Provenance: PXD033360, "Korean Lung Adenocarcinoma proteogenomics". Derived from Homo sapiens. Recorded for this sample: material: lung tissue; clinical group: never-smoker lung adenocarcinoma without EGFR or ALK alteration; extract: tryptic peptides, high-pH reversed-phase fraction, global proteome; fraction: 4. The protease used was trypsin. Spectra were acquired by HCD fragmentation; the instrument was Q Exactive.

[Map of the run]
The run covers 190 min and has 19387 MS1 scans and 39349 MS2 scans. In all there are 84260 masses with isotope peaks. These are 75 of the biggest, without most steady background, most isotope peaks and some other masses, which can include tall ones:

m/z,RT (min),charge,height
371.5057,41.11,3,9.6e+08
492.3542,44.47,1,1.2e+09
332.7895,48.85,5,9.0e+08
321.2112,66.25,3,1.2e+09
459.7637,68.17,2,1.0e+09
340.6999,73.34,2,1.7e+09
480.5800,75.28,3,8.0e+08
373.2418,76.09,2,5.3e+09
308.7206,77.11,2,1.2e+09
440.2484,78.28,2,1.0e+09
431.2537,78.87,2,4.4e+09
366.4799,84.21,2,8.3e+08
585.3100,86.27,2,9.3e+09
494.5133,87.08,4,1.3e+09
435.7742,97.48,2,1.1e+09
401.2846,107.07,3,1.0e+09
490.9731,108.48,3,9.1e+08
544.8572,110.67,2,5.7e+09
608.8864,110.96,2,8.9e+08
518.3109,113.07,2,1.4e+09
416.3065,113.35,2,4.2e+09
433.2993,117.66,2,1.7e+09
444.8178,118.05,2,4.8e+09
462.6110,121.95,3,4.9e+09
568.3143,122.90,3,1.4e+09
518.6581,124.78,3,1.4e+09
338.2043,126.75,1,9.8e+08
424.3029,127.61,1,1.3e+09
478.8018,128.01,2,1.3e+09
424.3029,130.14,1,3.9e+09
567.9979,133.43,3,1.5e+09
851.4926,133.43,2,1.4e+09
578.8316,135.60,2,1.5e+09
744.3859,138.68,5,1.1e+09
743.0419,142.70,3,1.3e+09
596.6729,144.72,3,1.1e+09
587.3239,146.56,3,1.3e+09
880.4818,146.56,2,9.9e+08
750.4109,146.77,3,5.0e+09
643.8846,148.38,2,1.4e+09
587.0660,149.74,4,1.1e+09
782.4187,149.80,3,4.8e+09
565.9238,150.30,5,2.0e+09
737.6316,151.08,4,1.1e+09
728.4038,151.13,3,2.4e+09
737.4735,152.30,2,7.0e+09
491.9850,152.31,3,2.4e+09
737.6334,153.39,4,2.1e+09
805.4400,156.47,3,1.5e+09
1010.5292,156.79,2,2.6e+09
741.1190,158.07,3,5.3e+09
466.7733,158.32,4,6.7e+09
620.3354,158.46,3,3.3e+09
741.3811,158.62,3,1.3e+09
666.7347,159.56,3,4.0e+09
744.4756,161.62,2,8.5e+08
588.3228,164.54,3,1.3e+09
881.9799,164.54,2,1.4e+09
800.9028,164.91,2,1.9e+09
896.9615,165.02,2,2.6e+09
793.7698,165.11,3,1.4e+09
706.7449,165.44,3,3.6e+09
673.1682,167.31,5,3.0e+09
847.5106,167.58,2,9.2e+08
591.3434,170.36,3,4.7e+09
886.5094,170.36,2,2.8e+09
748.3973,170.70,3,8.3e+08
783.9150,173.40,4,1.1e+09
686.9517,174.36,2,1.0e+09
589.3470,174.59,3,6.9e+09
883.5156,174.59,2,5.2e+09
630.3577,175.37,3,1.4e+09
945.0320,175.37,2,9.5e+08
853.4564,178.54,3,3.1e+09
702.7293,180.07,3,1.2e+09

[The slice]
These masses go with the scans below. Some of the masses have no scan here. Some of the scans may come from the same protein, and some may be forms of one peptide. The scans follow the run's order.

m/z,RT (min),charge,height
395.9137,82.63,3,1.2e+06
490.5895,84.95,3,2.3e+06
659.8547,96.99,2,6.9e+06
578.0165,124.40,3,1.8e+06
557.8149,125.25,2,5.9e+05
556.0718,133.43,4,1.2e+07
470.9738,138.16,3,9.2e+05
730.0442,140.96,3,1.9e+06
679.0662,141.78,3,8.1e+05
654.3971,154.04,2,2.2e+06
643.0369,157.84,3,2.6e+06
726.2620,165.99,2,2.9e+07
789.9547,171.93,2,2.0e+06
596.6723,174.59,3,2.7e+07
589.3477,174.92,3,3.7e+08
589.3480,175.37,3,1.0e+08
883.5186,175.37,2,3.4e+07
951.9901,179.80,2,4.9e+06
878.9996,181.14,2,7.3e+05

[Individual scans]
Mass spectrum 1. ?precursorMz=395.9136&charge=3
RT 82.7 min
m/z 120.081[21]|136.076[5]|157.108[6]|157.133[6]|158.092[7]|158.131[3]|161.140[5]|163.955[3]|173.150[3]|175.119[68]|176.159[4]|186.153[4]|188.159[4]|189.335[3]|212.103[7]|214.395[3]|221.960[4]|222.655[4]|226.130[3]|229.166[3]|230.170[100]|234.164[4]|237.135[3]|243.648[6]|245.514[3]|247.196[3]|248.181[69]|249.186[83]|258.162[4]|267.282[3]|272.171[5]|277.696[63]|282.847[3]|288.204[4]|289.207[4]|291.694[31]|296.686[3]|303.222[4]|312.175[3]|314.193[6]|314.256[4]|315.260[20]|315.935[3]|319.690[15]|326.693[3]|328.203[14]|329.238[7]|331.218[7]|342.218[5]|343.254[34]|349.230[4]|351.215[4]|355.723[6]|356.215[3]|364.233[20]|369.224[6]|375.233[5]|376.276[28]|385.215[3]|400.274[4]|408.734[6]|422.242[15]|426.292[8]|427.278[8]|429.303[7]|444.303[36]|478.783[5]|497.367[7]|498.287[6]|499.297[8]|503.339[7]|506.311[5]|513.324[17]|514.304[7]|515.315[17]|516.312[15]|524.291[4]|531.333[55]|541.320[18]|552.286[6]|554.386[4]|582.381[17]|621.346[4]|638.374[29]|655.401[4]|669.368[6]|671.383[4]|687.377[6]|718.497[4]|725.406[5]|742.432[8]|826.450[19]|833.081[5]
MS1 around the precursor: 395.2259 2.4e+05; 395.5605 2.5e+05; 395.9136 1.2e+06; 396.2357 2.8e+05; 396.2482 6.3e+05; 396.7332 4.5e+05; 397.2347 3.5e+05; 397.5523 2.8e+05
Plausible peptides:
1. [+229.1629]-ITSPNIRR, probability 0.99
Protein: Transcription factor 20 (TCF20, Q9UGU0)
Fragment assignments:
| m/z | ion |
|---|---|
| 230.170 | whole tag |
| 175.119 | y1+ |
| 531.333 | b3+ |
| 444.303 | b2+ |
| 343.254 | b1+ |
| 638.374 | y5-NH3+ |
| 315.260 | a1+ |
| 826.450 | y7-NH3+ |
| 541.320 | y4-NH3+ |
| 513.324 | b3-H2O+ |
| 422.242 | y7++ |
| 319.690 | y5-NH3++ |
| 328.203 | y5++ |
| 427.278 | y3-NH3+ |
| 742.432 | b5+ |
| 426.292 | b2-H2O+ |
| 158.092 | y1-NH3+ |
| 503.339 | a3+ |
| 331.218 | y2+ |
| 314.193 | y2-NH3+ |
| 157.108 | y1-H2O+ |
| 725.406 | b5-NH3+ |
| 506.311 | b7++ |
| 655.401 | y5+ |
| 222.655 | y3++ |

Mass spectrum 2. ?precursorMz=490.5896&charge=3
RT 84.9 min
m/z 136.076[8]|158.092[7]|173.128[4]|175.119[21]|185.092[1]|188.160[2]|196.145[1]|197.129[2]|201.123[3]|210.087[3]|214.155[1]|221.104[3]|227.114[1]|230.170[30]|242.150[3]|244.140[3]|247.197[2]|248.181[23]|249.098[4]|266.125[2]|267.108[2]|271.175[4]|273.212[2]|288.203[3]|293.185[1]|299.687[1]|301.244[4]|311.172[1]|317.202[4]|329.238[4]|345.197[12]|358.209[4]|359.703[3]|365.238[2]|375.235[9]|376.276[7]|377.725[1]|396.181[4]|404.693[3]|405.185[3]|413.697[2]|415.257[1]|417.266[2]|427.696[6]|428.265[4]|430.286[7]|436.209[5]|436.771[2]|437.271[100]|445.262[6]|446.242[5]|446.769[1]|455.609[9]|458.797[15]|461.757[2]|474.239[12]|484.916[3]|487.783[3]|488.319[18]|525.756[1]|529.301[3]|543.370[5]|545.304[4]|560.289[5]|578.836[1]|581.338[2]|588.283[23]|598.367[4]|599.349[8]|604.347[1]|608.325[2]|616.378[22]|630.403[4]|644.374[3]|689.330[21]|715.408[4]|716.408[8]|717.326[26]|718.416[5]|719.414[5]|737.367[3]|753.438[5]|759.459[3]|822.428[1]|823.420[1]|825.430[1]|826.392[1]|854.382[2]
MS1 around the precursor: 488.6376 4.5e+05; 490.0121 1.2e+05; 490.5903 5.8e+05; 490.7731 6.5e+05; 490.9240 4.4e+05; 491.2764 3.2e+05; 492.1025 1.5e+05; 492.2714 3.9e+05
Plausible peptides:
1. [+229.1629]-DENEHQLSLR, probability 0.99
Protein: Nucleophosmin (NPM1, P06748)
Fragment assignments:
| m/z | ion |
|---|---|
| 230.170 | whole tag |
| 717.326 | b4+ |
| 588.283 | b3+ |
| 616.378 | y5+ |
| 175.119 | y1+ |
| 689.330 | a4+ |
| 488.319 | y4+ |
| 345.197 | b1+ |
| 474.239 | b2+ |
| 375.235 | y3+ |
| 599.349 | y5-NH3+ |
| 158.092 | y1-NH3+ |
| 427.696 | b5++ |
| 560.289 | a3+ |
| 446.242 | a2+ |
| 753.438 | y6+ |
| 598.367 | y5-H2O+ |
| 271.175 | y2-NH3+ |
| 358.209 | y3-NH3+ |
| 317.202 | a1+ |
| 288.203 | y2+ |
| 484.916 | precursor-NH3+++ |
| 854.382 | b5+ |
| 826.392 | a5+ |
| 299.687 | y5-H2O++ |

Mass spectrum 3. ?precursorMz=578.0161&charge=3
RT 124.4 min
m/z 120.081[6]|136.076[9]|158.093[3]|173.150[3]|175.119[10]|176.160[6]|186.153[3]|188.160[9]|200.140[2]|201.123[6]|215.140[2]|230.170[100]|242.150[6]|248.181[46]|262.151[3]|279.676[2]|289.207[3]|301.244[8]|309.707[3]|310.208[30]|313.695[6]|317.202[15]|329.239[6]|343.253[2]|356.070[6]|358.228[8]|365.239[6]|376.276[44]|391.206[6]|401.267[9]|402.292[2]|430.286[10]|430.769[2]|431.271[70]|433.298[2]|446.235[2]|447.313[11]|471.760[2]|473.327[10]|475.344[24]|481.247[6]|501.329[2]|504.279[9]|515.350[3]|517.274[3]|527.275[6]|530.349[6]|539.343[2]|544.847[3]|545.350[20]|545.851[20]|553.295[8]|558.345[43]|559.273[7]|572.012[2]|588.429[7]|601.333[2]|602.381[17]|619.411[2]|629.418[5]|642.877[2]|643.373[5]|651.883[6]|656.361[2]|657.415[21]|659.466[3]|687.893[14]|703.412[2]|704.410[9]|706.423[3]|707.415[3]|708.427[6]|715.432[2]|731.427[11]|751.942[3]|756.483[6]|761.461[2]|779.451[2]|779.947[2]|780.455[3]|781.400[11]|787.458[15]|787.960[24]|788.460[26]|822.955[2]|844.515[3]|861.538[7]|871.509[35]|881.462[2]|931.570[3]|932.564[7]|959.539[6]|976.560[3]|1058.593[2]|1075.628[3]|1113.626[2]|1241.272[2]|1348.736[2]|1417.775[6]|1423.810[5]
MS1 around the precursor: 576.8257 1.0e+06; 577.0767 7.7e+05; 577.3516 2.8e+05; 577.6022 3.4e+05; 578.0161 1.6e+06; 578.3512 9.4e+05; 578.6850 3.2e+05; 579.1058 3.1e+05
Plausible peptides:
1. [+229.1629]-SLQVVDLESRK[+229.1629], probability 0.99
Protein: Integrator complex assembly factor WDR73 (WDR73, Q6P4I2)
Fragment assignments:
| m/z | ion |
|---|---|
| 230.170 | whole tag |
| 431.271 | y5++ |
| 376.276 | y1+ |
| 558.345 | b3+ |
| 871.509 | b6+ |
| 310.208 | y3++ |
| 657.415 | b4+ |
| 602.381 | y3-NH3+ |
| 317.202 | b1+ |
| 731.427 | y4-NH3+ |
| 430.286 | b2+ |
| 861.538 | y5+ |
| 708.427 | y10++ |
| 651.883 | y9++ |
| 959.539 | y6-NH3+ |
| 756.483 | b5+ |
| 530.349 | a3+ |
| 643.373 | y9-NH3++ |
| 629.418 | a4+ |
| 1075.628 | y7+ |
| 289.207 | a1+ |
| 976.560 | y6+ |
| 515.350 | y2-NH3+ |
| 844.515 | y5-NH3+ |
| 1113.626 | b8+ |
| 402.292 | a2+ |
| 619.411 | y3+ |
| 572.012 | precursor-H2O+++ |
| 642.877 | y9-H2O++ |

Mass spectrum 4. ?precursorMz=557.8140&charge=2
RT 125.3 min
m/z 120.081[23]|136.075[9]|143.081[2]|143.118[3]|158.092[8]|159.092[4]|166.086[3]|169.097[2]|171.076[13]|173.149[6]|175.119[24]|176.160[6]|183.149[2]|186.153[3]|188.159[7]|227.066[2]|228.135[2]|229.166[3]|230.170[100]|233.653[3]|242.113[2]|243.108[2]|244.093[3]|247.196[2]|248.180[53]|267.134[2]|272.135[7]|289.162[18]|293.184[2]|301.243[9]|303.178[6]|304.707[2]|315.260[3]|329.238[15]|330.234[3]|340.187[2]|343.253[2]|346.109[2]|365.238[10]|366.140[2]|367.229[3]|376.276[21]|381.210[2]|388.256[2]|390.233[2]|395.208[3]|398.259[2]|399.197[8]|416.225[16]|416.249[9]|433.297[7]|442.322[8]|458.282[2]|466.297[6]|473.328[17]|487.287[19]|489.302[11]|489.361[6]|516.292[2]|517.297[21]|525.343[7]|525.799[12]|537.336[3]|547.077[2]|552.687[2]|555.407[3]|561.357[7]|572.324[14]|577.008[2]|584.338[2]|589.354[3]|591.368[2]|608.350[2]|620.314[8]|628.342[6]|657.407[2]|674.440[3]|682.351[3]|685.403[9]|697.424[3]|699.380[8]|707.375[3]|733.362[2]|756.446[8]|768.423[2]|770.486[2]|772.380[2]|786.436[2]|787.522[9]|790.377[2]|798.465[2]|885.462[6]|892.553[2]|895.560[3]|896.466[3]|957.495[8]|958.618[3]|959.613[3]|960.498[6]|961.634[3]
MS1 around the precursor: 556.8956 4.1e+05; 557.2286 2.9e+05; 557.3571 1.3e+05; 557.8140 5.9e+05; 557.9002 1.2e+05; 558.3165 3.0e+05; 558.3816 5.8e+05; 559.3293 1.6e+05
Plausible peptides:
1. [+229.1629]-WAPLENR, probability 0.95
Protein: Integrator complex assembly factor WDR73 (WDR73, Q6P4I2)
Fragment assignments:
| m/z | ion |
|---|---|
| 230.170 | whole tag |
| 175.119 | y1+ |
| 487.287 | b2+ |
| 289.162 | y2+ |
| 416.249 | b1+ |
| 699.380 | y6+ |
| 158.092 | y1-NH3+ |
| 272.135 | y2-NH3+ |
| 628.342 | y5+ |
| 159.092 | W immonium |
| 697.424 | b4+ |
| 682.351 | y6-NH3+ |
| 388.256 | a1+ |
| 584.338 | b3+ |

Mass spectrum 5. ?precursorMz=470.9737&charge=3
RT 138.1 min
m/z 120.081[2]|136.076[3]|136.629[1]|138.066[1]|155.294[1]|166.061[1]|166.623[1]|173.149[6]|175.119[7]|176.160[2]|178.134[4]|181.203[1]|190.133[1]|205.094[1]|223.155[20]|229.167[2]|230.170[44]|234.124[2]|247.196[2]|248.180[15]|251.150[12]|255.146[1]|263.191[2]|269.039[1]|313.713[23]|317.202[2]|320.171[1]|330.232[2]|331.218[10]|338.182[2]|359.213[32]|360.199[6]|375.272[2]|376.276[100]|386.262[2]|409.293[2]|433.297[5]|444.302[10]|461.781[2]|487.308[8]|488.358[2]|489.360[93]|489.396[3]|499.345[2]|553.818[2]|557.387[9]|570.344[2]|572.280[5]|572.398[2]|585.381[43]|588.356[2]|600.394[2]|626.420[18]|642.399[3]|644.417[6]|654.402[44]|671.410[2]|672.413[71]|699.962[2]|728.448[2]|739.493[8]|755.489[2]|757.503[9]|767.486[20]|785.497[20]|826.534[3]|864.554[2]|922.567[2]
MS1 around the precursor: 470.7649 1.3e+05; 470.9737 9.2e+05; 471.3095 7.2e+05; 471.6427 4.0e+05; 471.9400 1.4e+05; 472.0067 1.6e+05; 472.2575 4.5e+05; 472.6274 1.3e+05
Plausible peptides:
1. [+229.1629]-ELISLHIK[+229.1629], probability 0.99
Protein: Inositol polyphosphate 4-phosphatase type II (INPP4B, O15327)
Fragment assignments:
| m/z | ion |
|---|---|
| 376.276 | y1+ |
| 489.360 | y2+ |
| 672.413 | b4+ |
| 230.170 | whole tag |
| 654.402 | b4-H2O+ |
| 585.381 | b3+ |
| 359.213 | b1+ |
| 313.713 | y3++ |
| 223.155 | int. LH-CO |
| 785.497 | b5+ |
| 767.486 | b5-H2O+ |
| 626.420 | y3+ |
| 251.150 | int. LH |
| 331.218 | a1+ |
| 444.302 | a2+ |
| 757.503 | a5+ |
| 557.387 | a3+ |
| 644.417 | a4+ |
| 826.534 | y5+ |
| 338.182 | int. SLH |
| 461.781 | b6++ |
| 320.171 | int. SLH-H2O |

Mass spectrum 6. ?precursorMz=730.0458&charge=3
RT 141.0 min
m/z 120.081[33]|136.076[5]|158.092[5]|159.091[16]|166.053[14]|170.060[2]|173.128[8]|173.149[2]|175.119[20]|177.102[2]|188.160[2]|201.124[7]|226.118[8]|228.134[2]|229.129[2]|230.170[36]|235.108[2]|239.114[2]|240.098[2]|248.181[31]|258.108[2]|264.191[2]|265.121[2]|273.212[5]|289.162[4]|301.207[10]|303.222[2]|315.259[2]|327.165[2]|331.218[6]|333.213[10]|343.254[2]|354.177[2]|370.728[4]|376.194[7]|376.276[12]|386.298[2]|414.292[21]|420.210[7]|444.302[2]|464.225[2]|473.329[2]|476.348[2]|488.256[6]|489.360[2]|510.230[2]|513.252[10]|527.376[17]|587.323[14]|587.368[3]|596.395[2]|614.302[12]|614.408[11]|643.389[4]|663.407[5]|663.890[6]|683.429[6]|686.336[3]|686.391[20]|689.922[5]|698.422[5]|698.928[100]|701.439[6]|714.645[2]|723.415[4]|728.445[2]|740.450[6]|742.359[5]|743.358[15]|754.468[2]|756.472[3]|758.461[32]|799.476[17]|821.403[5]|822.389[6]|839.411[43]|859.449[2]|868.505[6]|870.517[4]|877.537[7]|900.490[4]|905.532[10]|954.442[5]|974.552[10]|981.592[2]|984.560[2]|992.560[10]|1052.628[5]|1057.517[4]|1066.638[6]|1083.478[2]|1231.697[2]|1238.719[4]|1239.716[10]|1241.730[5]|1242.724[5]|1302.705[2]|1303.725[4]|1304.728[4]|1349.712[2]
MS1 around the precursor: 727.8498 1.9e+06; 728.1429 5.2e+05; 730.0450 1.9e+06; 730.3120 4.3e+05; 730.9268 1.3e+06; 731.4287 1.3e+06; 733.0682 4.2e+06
Plausible peptides:
1. [+229.1629]-ALLSSGFSLEDPQTHSNR, probability 0.99
Protein: Heat shock protein HSP 90-beta (HSP90AB1, P08238)
Fragment assignments:
| m/z | ion |
|---|---|
| 839.411 | y7+ |
| 230.170 | whole tag |
| 120.081 | F immonium |
| 758.461 | b6+ |
| 414.292 | b2+ |
| 175.119 | y1+ |
| 527.376 | b3+ |
| 614.302 | y5+ |
| 614.408 | b4+ |
| 301.207 | b1+ |
| 992.560 | b8+ |
| 513.252 | y4+ |
| 905.532 | b7+ |
| 974.552 | b8-H2O+ |
| 420.210 | y7++ |
| 376.194 | y3+ |
| 877.537 | a7+ |
| 701.439 | b5+ |
| 740.450 | b6-H2O+ |
| 822.389 | y7-NH3+ |
| 683.429 | b5-H2O+ |
| 742.359 | y6+ |
| 158.092 | y1-NH3+ |
| 954.442 | y8+ |
| 821.403 | y7-H2O+ |
| 273.212 | a1+ |
| 289.162 | y2+ |
| 464.225 | int. PQTH |
| 1083.478 | y9+ |
| 386.298 | a2+ |
| 1349.712 | b11+ |
| 596.395 | b4-H2O+ |
| 327.165 | int. PQT |

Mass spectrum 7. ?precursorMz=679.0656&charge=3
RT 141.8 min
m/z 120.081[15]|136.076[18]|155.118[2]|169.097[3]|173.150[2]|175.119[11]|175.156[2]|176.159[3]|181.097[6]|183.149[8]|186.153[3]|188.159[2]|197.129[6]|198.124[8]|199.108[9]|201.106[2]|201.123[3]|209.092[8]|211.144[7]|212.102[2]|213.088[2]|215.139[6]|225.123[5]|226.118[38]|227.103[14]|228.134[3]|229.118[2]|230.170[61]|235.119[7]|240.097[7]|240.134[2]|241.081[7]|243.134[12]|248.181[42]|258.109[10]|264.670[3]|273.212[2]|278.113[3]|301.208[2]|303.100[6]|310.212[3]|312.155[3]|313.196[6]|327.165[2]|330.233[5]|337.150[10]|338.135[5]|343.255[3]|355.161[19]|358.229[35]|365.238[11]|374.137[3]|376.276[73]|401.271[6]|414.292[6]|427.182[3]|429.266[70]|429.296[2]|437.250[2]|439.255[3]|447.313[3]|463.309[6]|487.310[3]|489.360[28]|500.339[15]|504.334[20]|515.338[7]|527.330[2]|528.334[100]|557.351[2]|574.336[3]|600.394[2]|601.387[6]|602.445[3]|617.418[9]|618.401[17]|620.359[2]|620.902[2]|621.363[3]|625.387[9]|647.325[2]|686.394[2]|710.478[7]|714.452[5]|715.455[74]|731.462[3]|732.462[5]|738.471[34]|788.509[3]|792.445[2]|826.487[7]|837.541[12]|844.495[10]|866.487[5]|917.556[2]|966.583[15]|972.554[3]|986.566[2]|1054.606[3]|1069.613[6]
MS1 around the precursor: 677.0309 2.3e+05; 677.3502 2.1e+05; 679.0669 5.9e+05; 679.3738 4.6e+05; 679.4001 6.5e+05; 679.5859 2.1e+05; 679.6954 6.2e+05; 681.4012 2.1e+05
Plausible peptides:
1. [+229.1629]-QAVPIVEPQEPEIK[+229.1629], probability 0.99
Protein: Transcription factor 20 (TCF20, Q9UGU0)
Fragment assignments:
| m/z | ion |
|---|---|
| 528.334 | b3+ |
| 715.455 | y4+ |
| 376.276 | y1+ |
| 429.266 | b2+ |
| 230.170 | whole tag |
| 226.118 | int. PQ |
| 358.229 | b1+ |
| 738.471 | b5+ |
| 489.360 | y2+ |
| 355.161 | int. EPQ |
| 618.401 | y3+ |
| 500.339 | a3+ |
| 966.583 | b7+ |
| 227.103 | int. EP |
| 837.541 | b6+ |
| 243.134 | int. EI |
| 337.150 | int. EPQ-H2O |
| 258.109 | int. QE |
| 844.495 | y5+ |
| 625.387 | b4+ |
| 199.108 | int. EP-CO |
| 209.092 | int. EP-H2O |
| 183.149 | int. PI-CO |
| 198.124 | int. PQ-CO |
| 211.144 | int. PI |
| 826.487 | y5-H2O+ |
| 710.478 | a5+ |
| 240.097 | int. QE-H2O |
| 197.129 | int. VP |
| 215.139 | int. EI-CO |
| 401.271 | a2+ |
| 1069.613 | y7+ |
| 330.233 | a1+ |
| 225.123 | int. EI-H2O |
| 439.255 | int. PIVE |
| 310.212 | int. VPI |
| 972.554 | y6+ |
| 201.123 | int. VE-CO |
| 600.394 | y3-H2O+ |
| 229.118 | int. VE |

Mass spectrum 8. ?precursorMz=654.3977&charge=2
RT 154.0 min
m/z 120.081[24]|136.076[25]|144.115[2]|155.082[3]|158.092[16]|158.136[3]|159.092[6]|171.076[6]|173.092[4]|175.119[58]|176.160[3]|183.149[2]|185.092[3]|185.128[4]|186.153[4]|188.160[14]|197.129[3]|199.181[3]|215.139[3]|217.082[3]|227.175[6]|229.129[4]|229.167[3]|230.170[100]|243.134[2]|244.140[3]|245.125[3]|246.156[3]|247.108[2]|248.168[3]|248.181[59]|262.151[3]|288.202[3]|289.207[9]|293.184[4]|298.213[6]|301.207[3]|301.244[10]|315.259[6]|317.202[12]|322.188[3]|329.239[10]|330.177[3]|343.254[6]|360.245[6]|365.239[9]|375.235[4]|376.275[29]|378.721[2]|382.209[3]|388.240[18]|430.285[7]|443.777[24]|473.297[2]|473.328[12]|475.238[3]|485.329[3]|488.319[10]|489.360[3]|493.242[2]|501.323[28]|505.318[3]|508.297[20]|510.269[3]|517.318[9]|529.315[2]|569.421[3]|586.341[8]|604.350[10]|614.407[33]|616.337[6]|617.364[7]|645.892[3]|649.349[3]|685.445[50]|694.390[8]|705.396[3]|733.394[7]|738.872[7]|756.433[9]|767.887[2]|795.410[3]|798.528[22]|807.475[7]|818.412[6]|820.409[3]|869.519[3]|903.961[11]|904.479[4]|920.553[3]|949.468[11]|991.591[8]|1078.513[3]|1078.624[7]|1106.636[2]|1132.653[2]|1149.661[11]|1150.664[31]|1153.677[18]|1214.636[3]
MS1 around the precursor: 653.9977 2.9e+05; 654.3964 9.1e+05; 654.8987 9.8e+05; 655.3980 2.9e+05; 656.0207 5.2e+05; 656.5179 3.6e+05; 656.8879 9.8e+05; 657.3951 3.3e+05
Plausible peptides:
1. [+229.1629]-SALLALYTAR, probability 0.99
Protein: Inositol polyphosphate 4-phosphatase type II (INPP4B, O15327)
Fragment assignments:
| m/z | ion |
|---|---|
| 230.170 | whole tag |
| 175.119 | y1+ |
| 685.445 | b5+ |
| 614.407 | b4+ |
| 501.323 | b3+ |
| 136.076 | Y immonium |
| 798.528 | b6+ |
| 388.240 | b2+ |
| 158.092 | y1-NH3+ |
| 473.328 | a3+ |
| 317.202 | b1+ |
| 289.207 | a1+ |
| 694.390 | y6+ |
| 991.591 | y9+ |
| 807.475 | y7+ |
| 298.213 | int. ALL |
| 360.245 | a2+ |
| 229.129 | y2-NH3+ |
| 246.156 | y2+ |
| 920.553 | y8+ |
| 510.269 | y4+ |
| 330.177 | y3-NH3+ |
| 493.242 | y4-NH3+ |

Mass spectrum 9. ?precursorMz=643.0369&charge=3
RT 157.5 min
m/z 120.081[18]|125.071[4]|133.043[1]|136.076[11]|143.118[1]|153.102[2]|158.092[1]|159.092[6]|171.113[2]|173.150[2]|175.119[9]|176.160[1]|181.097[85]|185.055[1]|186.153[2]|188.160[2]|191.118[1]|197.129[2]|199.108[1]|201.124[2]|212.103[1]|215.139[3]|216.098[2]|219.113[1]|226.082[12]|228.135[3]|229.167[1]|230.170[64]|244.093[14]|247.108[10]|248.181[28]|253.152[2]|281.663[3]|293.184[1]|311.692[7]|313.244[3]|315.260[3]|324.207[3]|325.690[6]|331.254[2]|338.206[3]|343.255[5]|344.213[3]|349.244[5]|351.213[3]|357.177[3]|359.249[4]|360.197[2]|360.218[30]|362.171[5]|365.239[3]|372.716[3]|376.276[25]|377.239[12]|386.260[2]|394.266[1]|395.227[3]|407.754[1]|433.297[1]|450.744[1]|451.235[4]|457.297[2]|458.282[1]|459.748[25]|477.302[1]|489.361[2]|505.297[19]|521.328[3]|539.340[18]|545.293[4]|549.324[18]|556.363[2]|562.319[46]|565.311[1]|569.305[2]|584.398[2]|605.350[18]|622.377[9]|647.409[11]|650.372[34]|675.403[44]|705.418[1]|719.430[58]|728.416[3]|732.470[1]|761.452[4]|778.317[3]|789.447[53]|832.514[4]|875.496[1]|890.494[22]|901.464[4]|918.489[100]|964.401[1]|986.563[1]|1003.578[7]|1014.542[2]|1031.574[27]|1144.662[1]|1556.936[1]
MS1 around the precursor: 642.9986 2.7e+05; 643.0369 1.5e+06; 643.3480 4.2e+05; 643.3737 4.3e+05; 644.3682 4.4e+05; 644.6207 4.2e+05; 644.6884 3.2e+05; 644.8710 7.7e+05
Plausible peptides:
1. [+229.1629]-FQGLNELIPM[+15.9949]YK[+229.1629], probability 0.80
2. [+229.1629]-FQGLNELIP[+15.9949]MYK[+229.1629], probability 0.10
Protein: Endoplasmic reticulum aminopeptidase 1 (ERAP1, Q9NZ08)
Fragment assignments, taking the likeliest candidate:
| m/z | ion |
|---|---|
| 918.489 | b6+ |
| 230.170 | whole tag |
| 719.430 | y4-CH4SO+ |
| 789.447 | b5+ |
| 562.319 | b3+ |
| 675.403 | b4+ |
| 1031.574 | b7+ |
| 376.276 | y1+ |
| 890.494 | a6+ |
| 505.297 | b2+ |
| 120.081 | F immonium |
| 539.340 | y2+ |
| 377.239 | b1+ |
| 647.409 | a4+ |
| 136.076 | Y immonium |
| 622.377 | y3-CH4SO+ |
| 1003.578 | a7+ |
| 349.244 | a1+ |
| 359.249 | y1-NH3+ |
| 901.464 | b6-NH3+ |
| 545.293 | b3-NH3+ |
| 832.514 | y5-CH4SO+ |
| 761.452 | a5+ |
| 521.328 | y2-H2O+ |
| 357.177 | int. LNE |
| 1014.542 | b7-NH3+ |
| 477.302 | a2+ |
| 1144.662 | b8+ |

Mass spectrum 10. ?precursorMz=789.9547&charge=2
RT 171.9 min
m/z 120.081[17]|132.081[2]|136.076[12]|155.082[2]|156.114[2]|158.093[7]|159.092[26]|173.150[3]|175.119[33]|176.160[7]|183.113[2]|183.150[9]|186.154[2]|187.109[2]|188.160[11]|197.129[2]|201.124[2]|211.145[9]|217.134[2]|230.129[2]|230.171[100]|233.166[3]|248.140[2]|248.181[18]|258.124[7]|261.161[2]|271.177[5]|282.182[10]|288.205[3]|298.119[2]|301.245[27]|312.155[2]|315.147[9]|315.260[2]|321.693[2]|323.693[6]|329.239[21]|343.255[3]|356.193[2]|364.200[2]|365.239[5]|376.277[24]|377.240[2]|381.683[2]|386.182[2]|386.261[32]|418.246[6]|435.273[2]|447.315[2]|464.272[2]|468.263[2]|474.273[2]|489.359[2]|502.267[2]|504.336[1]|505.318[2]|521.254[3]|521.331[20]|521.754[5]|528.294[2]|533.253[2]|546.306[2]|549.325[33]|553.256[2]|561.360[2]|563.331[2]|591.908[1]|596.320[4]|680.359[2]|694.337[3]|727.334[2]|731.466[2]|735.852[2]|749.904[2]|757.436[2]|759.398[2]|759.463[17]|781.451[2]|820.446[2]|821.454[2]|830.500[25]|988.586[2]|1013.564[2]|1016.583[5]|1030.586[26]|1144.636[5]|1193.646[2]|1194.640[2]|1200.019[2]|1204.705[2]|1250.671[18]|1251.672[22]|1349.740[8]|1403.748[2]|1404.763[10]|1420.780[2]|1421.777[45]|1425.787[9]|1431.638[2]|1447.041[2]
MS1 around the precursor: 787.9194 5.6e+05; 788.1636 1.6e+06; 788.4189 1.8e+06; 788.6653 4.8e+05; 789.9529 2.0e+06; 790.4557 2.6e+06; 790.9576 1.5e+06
Plausible peptides:
1. [+229.1629]-VGYPLAWQFLR, probability 0.99
Protein: Endoplasmic reticulum aminopeptidase 1 (ERAP1, Q9NZ08)
Fragment assignments:
| m/z | ion |
|---|---|
| 230.171 | whole tag |
| 549.325 | b3+ |
| 175.119 | y1+ |
| 386.261 | b2+ |
| 301.245 | a1+ |
| 1030.586 | y8+ |
| 159.092 | W immonium |
| 830.500 | b6+ |
| 1251.672 | y10+ 13C |
| 329.239 | b1+ |
| 521.331 | a3+ |
| 1250.671 | y10+ |
| 759.463 | b5+ |
| 120.081 | F immonium |
| 136.076 | Y immonium |
| 282.182 | int. PLA |
| 211.145 | int. PL |
| 315.147 | int. WQ |
| 183.150 | int. PL-CO |
| 158.093 | y1-NH3+ |
| 258.124 | int. AW |
| 418.246 | y3-NH3+ |
| 1016.583 | b7+ |
| 1144.636 | b8+ |
| 271.177 | y2-NH3+ |
| 596.320 | int. PLAWQ |
| 288.205 | y2+ |
| 233.166 | int. FL-CO |
| 261.161 | int. FL |
| 731.466 | a5+ |
| 468.263 | int. PLAW |
| 435.273 | y3+ |
| 1013.564 | y8-NH3+ |
| 1194.640 | y9+ 13C |
| 533.253 | int. AWQF |
| 230.129 | int. AW-CO |
| 546.306 | y4-NH3+ |
| 820.446 | y6+ |
| 988.586 | a7+ |
| 563.331 | y4+ |
| 386.182 | int. AWQ |
| 1193.646 | y9+ |

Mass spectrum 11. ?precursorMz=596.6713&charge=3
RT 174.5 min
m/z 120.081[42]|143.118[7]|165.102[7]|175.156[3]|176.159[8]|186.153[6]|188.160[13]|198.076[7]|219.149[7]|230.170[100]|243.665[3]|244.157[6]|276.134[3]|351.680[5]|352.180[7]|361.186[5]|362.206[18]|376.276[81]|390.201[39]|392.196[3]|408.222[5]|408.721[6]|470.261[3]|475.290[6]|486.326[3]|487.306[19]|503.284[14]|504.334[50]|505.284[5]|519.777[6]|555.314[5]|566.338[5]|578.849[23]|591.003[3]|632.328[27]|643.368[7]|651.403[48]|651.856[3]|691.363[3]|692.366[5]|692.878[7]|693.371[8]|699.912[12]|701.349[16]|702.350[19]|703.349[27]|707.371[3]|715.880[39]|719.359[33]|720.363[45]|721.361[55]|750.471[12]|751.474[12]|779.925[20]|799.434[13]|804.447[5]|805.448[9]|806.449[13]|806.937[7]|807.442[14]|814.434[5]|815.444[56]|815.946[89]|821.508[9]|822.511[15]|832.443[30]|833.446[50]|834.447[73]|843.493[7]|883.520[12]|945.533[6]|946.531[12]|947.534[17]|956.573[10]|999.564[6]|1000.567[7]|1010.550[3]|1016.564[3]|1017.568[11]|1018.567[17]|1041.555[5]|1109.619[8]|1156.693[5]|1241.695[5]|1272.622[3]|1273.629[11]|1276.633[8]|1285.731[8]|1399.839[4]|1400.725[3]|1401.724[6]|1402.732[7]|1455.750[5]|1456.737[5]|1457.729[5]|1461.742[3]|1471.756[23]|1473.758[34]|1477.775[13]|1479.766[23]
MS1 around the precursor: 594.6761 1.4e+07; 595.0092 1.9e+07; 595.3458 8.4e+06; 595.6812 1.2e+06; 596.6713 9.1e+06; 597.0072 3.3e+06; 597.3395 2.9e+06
Plausible peptides: not identified

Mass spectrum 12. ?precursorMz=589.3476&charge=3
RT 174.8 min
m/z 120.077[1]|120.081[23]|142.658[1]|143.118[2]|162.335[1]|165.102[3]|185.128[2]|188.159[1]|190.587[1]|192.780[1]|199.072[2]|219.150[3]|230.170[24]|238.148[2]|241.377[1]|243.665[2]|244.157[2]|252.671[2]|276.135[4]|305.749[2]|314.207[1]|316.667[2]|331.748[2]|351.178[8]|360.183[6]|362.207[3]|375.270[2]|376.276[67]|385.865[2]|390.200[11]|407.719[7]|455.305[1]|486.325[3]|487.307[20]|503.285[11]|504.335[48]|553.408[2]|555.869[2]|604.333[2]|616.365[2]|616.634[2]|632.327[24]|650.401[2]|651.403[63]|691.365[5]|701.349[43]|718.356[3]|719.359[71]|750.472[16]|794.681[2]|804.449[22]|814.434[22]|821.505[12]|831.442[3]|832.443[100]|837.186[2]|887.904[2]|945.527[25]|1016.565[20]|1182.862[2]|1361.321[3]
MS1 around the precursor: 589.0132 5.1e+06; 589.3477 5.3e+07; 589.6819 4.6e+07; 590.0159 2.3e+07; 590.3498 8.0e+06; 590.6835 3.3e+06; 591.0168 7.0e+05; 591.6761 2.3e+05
Plausible peptides:
1. [+229.1629]-C[+57.0215]IESLIAVFQK[+229.1629], probability 0.99
Protein: Protein S100-A11 (S100A11, P31949)
Fragment assignments:
| m/z | ion |
|---|---|
| 832.443 | b5+ |
| 719.359 | b4+ |
| 376.276 | y1+ |
| 651.403 | y3+ |
| 504.335 | y2+ |
| 701.349 | b4-H2O+ |
| 945.527 | b6+ |
| 632.327 | b3+ |
| 230.170 | whole tag |
| 120.081 | F immonium |
| 814.434 | b5-H2O+ |
| 804.449 | a5+ |
| 487.307 | y2-NH3+ |
| 1016.565 | b7+ |
| 750.472 | y4+ |
| 821.505 | y5+ |
| 503.285 | b2+ |
| 390.200 | b1+ |
| 691.365 | a4+ |
| 276.135 | int. FQ |
| 362.207 | a1+ |
| 486.325 | y2-H2O+ |
| 604.333 | a3+ |
| 252.671 | y2++ |
| 185.128 | int. IA |
| 244.157 | y2-NH3++ |
| 314.207 | int. SLI |

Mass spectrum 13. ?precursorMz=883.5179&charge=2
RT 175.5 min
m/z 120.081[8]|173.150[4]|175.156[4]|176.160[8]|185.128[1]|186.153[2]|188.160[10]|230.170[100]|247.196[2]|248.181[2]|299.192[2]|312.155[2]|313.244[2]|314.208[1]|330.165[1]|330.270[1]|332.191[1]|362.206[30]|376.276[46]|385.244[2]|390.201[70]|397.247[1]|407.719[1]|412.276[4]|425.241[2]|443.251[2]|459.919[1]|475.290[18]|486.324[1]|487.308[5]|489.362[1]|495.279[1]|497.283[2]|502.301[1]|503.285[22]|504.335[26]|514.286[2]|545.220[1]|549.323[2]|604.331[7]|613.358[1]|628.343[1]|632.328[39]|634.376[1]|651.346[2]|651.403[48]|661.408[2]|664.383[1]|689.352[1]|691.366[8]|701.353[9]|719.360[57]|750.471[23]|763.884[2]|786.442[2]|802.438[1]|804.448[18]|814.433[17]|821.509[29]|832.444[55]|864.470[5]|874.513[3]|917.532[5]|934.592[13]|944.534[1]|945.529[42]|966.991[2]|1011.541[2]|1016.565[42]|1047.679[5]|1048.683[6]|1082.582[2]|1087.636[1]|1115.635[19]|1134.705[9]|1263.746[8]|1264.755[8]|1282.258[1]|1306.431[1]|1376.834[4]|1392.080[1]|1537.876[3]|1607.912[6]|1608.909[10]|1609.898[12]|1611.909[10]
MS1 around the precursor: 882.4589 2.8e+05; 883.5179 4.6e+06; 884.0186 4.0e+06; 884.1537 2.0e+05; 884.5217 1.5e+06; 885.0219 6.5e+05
The same neutral mass as scan 12, in a different charge state. Shared peaks include that scan's b5+, b6+, b7+, y1+, y2+, y3+, y4+ and y5+.
Plausible peptides:
1. [+229.1629]-C[+57.0215]IESLIAVFQK[+229.1629], probability 0.99
Protein: Protein S100-A11 (S100A11, P31949)
Fragment assignments:
| m/z | ion |
|---|---|
| 230.170 | whole tag |
| 390.201 | b1+ |
| 719.360 | b4+ |
| 832.444 | b5+ |
| 651.403 | y3+ |
| 376.276 | y1+ |
| 1016.565 | b7+ |
| 945.529 | b6+ |
| 632.328 | b3+ |
| 362.206 | a1+ |
| 821.509 | y5+ |
| 504.335 | y2+ |
| 750.471 | y4+ |
| 503.285 | b2+ |
| 1115.635 | b8+ |
| 475.290 | a2+ |
| 804.448 | a5+ |
| 814.433 | b5-H2O+ |
| 934.592 | y6+ |
| 701.353 | b4-H2O+ |
| 1134.705 | y8+ |
| 1264.755 | y9+ 13C |
| 120.081 | F immonium |
| 691.366 | a4+ |
| 1263.746 | y9+ |
| 604.331 | a3+ |
| 1048.683 | y7+ 13C |
| 1047.679 | y7+ |
| 487.308 | y2-NH3+ |
| 917.532 | a6+ |
| 1376.834 | y10+ |
| 874.513 | precursor-H2O++ |
| 312.155 | int. IES-H2O |
| 385.244 | int. SLIA |
| 443.251 | int. IESL |
| 330.165 | int. IES |
| 185.128 | int. IA |
| 486.324 | y2-H2O+ |
| 314.208 | int. SLI |
| 1087.636 | a8+ |
| 634.376 | y3-NH3+ |

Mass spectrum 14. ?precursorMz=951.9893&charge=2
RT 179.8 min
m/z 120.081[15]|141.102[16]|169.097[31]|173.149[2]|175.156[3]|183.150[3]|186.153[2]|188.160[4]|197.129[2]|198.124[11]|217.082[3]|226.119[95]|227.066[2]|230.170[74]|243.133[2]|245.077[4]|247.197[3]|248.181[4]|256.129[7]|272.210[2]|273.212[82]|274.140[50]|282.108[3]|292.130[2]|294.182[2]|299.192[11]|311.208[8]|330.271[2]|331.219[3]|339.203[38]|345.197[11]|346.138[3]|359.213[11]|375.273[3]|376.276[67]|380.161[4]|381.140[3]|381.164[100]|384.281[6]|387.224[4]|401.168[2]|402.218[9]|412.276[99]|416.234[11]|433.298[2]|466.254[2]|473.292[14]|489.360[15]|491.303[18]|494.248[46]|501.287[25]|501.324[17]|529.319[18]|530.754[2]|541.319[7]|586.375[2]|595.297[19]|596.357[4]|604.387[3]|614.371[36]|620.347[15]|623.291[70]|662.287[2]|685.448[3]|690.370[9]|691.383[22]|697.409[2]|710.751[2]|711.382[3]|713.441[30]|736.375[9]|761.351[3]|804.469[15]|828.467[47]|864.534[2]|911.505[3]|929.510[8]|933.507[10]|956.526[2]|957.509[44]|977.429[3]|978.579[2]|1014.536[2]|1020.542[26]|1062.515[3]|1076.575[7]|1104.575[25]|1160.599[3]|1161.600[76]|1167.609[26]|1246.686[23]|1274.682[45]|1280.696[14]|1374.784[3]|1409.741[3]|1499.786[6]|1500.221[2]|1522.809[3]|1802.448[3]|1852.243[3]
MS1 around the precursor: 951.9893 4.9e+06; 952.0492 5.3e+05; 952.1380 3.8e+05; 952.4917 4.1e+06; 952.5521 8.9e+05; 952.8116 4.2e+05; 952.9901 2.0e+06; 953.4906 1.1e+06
Plausible peptides:
1. [+229.1629]-C[+47.9847]LELFSELAEDK[+229.1629], probability 0.90
Protein: Heat shock protein HSP 90-beta (HSP90AB1, P08238)
Fragment assignments:
| m/z | ion |
|---|---|
| 381.164 | b1+ |
| 230.170 | whole tag |
| 623.291 | b3+ |
| 376.276 | y1+ |
| 494.248 | b2+ |
| 1167.609 | y8+ |
| 1020.542 | y7+ |
| 691.383 | y4+ |
| 595.297 | a3+ |
| 491.303 | y2+ |
| 804.469 | y5+ |
| 620.347 | y3+ |
| 120.081 | F immonium |
| 1280.696 | y9+ |
| 473.292 | y2-H2O+ |
| 933.507 | y6+ |
| 736.375 | b4+ |
| 1409.741 | y10+ |
| 1522.809 | y11+ |
| 466.254 | a2+ |

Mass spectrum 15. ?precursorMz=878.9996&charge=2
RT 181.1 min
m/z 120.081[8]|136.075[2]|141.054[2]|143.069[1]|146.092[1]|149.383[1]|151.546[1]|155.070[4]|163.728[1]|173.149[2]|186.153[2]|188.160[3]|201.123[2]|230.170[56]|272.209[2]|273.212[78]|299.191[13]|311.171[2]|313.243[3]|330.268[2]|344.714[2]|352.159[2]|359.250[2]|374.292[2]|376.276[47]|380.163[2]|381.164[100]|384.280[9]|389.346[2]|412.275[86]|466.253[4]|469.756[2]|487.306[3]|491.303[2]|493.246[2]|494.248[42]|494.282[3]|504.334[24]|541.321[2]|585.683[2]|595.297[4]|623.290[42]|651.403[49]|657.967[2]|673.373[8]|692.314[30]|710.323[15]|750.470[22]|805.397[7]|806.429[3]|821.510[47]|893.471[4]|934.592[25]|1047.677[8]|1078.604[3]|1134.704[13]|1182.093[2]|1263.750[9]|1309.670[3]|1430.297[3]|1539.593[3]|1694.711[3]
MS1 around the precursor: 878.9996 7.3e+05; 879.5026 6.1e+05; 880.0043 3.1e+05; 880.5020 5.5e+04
Against scan 12, this peptide measures about 9.04 Da lighter. Recurring here: scan 12's y1+, y2+, y3+, y4+ and y5+. Shifted by that mass: that scan's b1+ to 381.164, b2+ to 494.248, b3+ to 623.290, b4+ to 710.323.
Plausible peptides:
1. [+229.1629]-C[+47.9847]IESLIAVFQK[+229.1629], probability 0.90
Protein: Protein S100-A11 (S100A11, P31949)
Fragment assignments:
| m/z | ion |
|---|---|
| 381.164 | b1+ |
| 230.170 | whole tag |
| 651.403 | y3+ |
| 821.510 | y5+ |
| 376.276 | y1+ |
| 494.248 | b2+ |
| 623.290 | b3+ |
| 692.314 | b4-H2O+ |
| 934.592 | y6+ |
| 504.334 | y2+ |
| 750.470 | y4+ |
| 710.323 | b4+ |
| 1134.704 | y8+ |
| 1263.750 | y9+ |
| 120.081 | F immonium |
| 1047.677 | y7+ |
| 805.397 | b5-H2O+ |
| 595.297 | a3+ |
| 466.253 | a2+ |
| 487.306 | y2-NH3+ |
| 201.123 | int. SL |
| 359.250 | y1-NH3+ |

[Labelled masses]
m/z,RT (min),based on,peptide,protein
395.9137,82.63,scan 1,[+229.1629]-ITSPNIRR,TCF20
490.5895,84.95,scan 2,[+229.1629]-DENEHQLSLR,NPM1
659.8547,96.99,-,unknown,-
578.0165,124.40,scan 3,[+229.1629]-SLQVVDLESRK[+229.1629],WDR73
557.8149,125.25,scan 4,[+229.1629]-WAPLENR,WDR73
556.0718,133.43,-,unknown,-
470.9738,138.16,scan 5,[+229.1629]-ELISLHIK[+229.1629],INPP4B
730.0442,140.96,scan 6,[+229.1629]-ALLSSGFSLEDPQTHSNR,HSP90AB1
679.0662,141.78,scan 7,[+229.1629]-QAVPIVEPQEPEIK[+229.1629],TCF20
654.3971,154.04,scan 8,[+229.1629]-SALLALYTAR,INPP4B
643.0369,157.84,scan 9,[+229.1629]-FQGLNELIPM[+15.9949]YK[+229.1629] (site uncertain),ERAP1
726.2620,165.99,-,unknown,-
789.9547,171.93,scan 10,[+229.1629]-VGYPLAWQFLR,ERAP1
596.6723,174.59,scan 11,unknown,-
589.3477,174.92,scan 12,[+229.1629]-C[+57.0215]IESLIAVFQK[+229.1629],S100A11
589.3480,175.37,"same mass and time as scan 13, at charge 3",[+229.1629]-C[+57.0215]IESLIAVFQK[+229.1629],S100A11
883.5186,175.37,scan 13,[+229.1629]-C[+57.0215]IESLIAVFQK[+229.1629],S100A11
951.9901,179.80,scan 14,[+229.1629]-C[+47.9847]LELFSELAEDK[+229.1629],HSP90AB1
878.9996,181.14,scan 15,[+229.1629]-C[+47.9847]IESLIAVFQK[+229.1629],S100A11

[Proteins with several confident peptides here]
- Scans 1 and 7: 2 peptides of Transcription factor 20 (TCF20, Q9UGU0). These scans cover residues 1359-1366 and 1600-1613 of its 1960 residues.
- Scans 3 and 4: 2 peptides of Integrator complex assembly factor WDR73 (WDR73, Q6P4I2). These scans cover residues 157-167 and 209-215 of its 378 residues.
- Scans 5 and 8: 2 peptides of Inositol polyphosphate 4-phosphatase type II (INPP4B, O15327). These scans cover residues 267-274 and 468-477 of its 924 residues.
- Scans 6 and 14: 2 peptides of Heat shock protein HSP 90-beta (HSP90AB1, P08238). These scans cover residues 412-423 and 662-679 of its 724 residues.
- Scans 9 and 10: 2 peptides of Endoplasmic reticulum aminopeptidase 1 (ERAP1, Q9NZ08). These scans cover residues 674-685 and 844-854 of its 941 residues.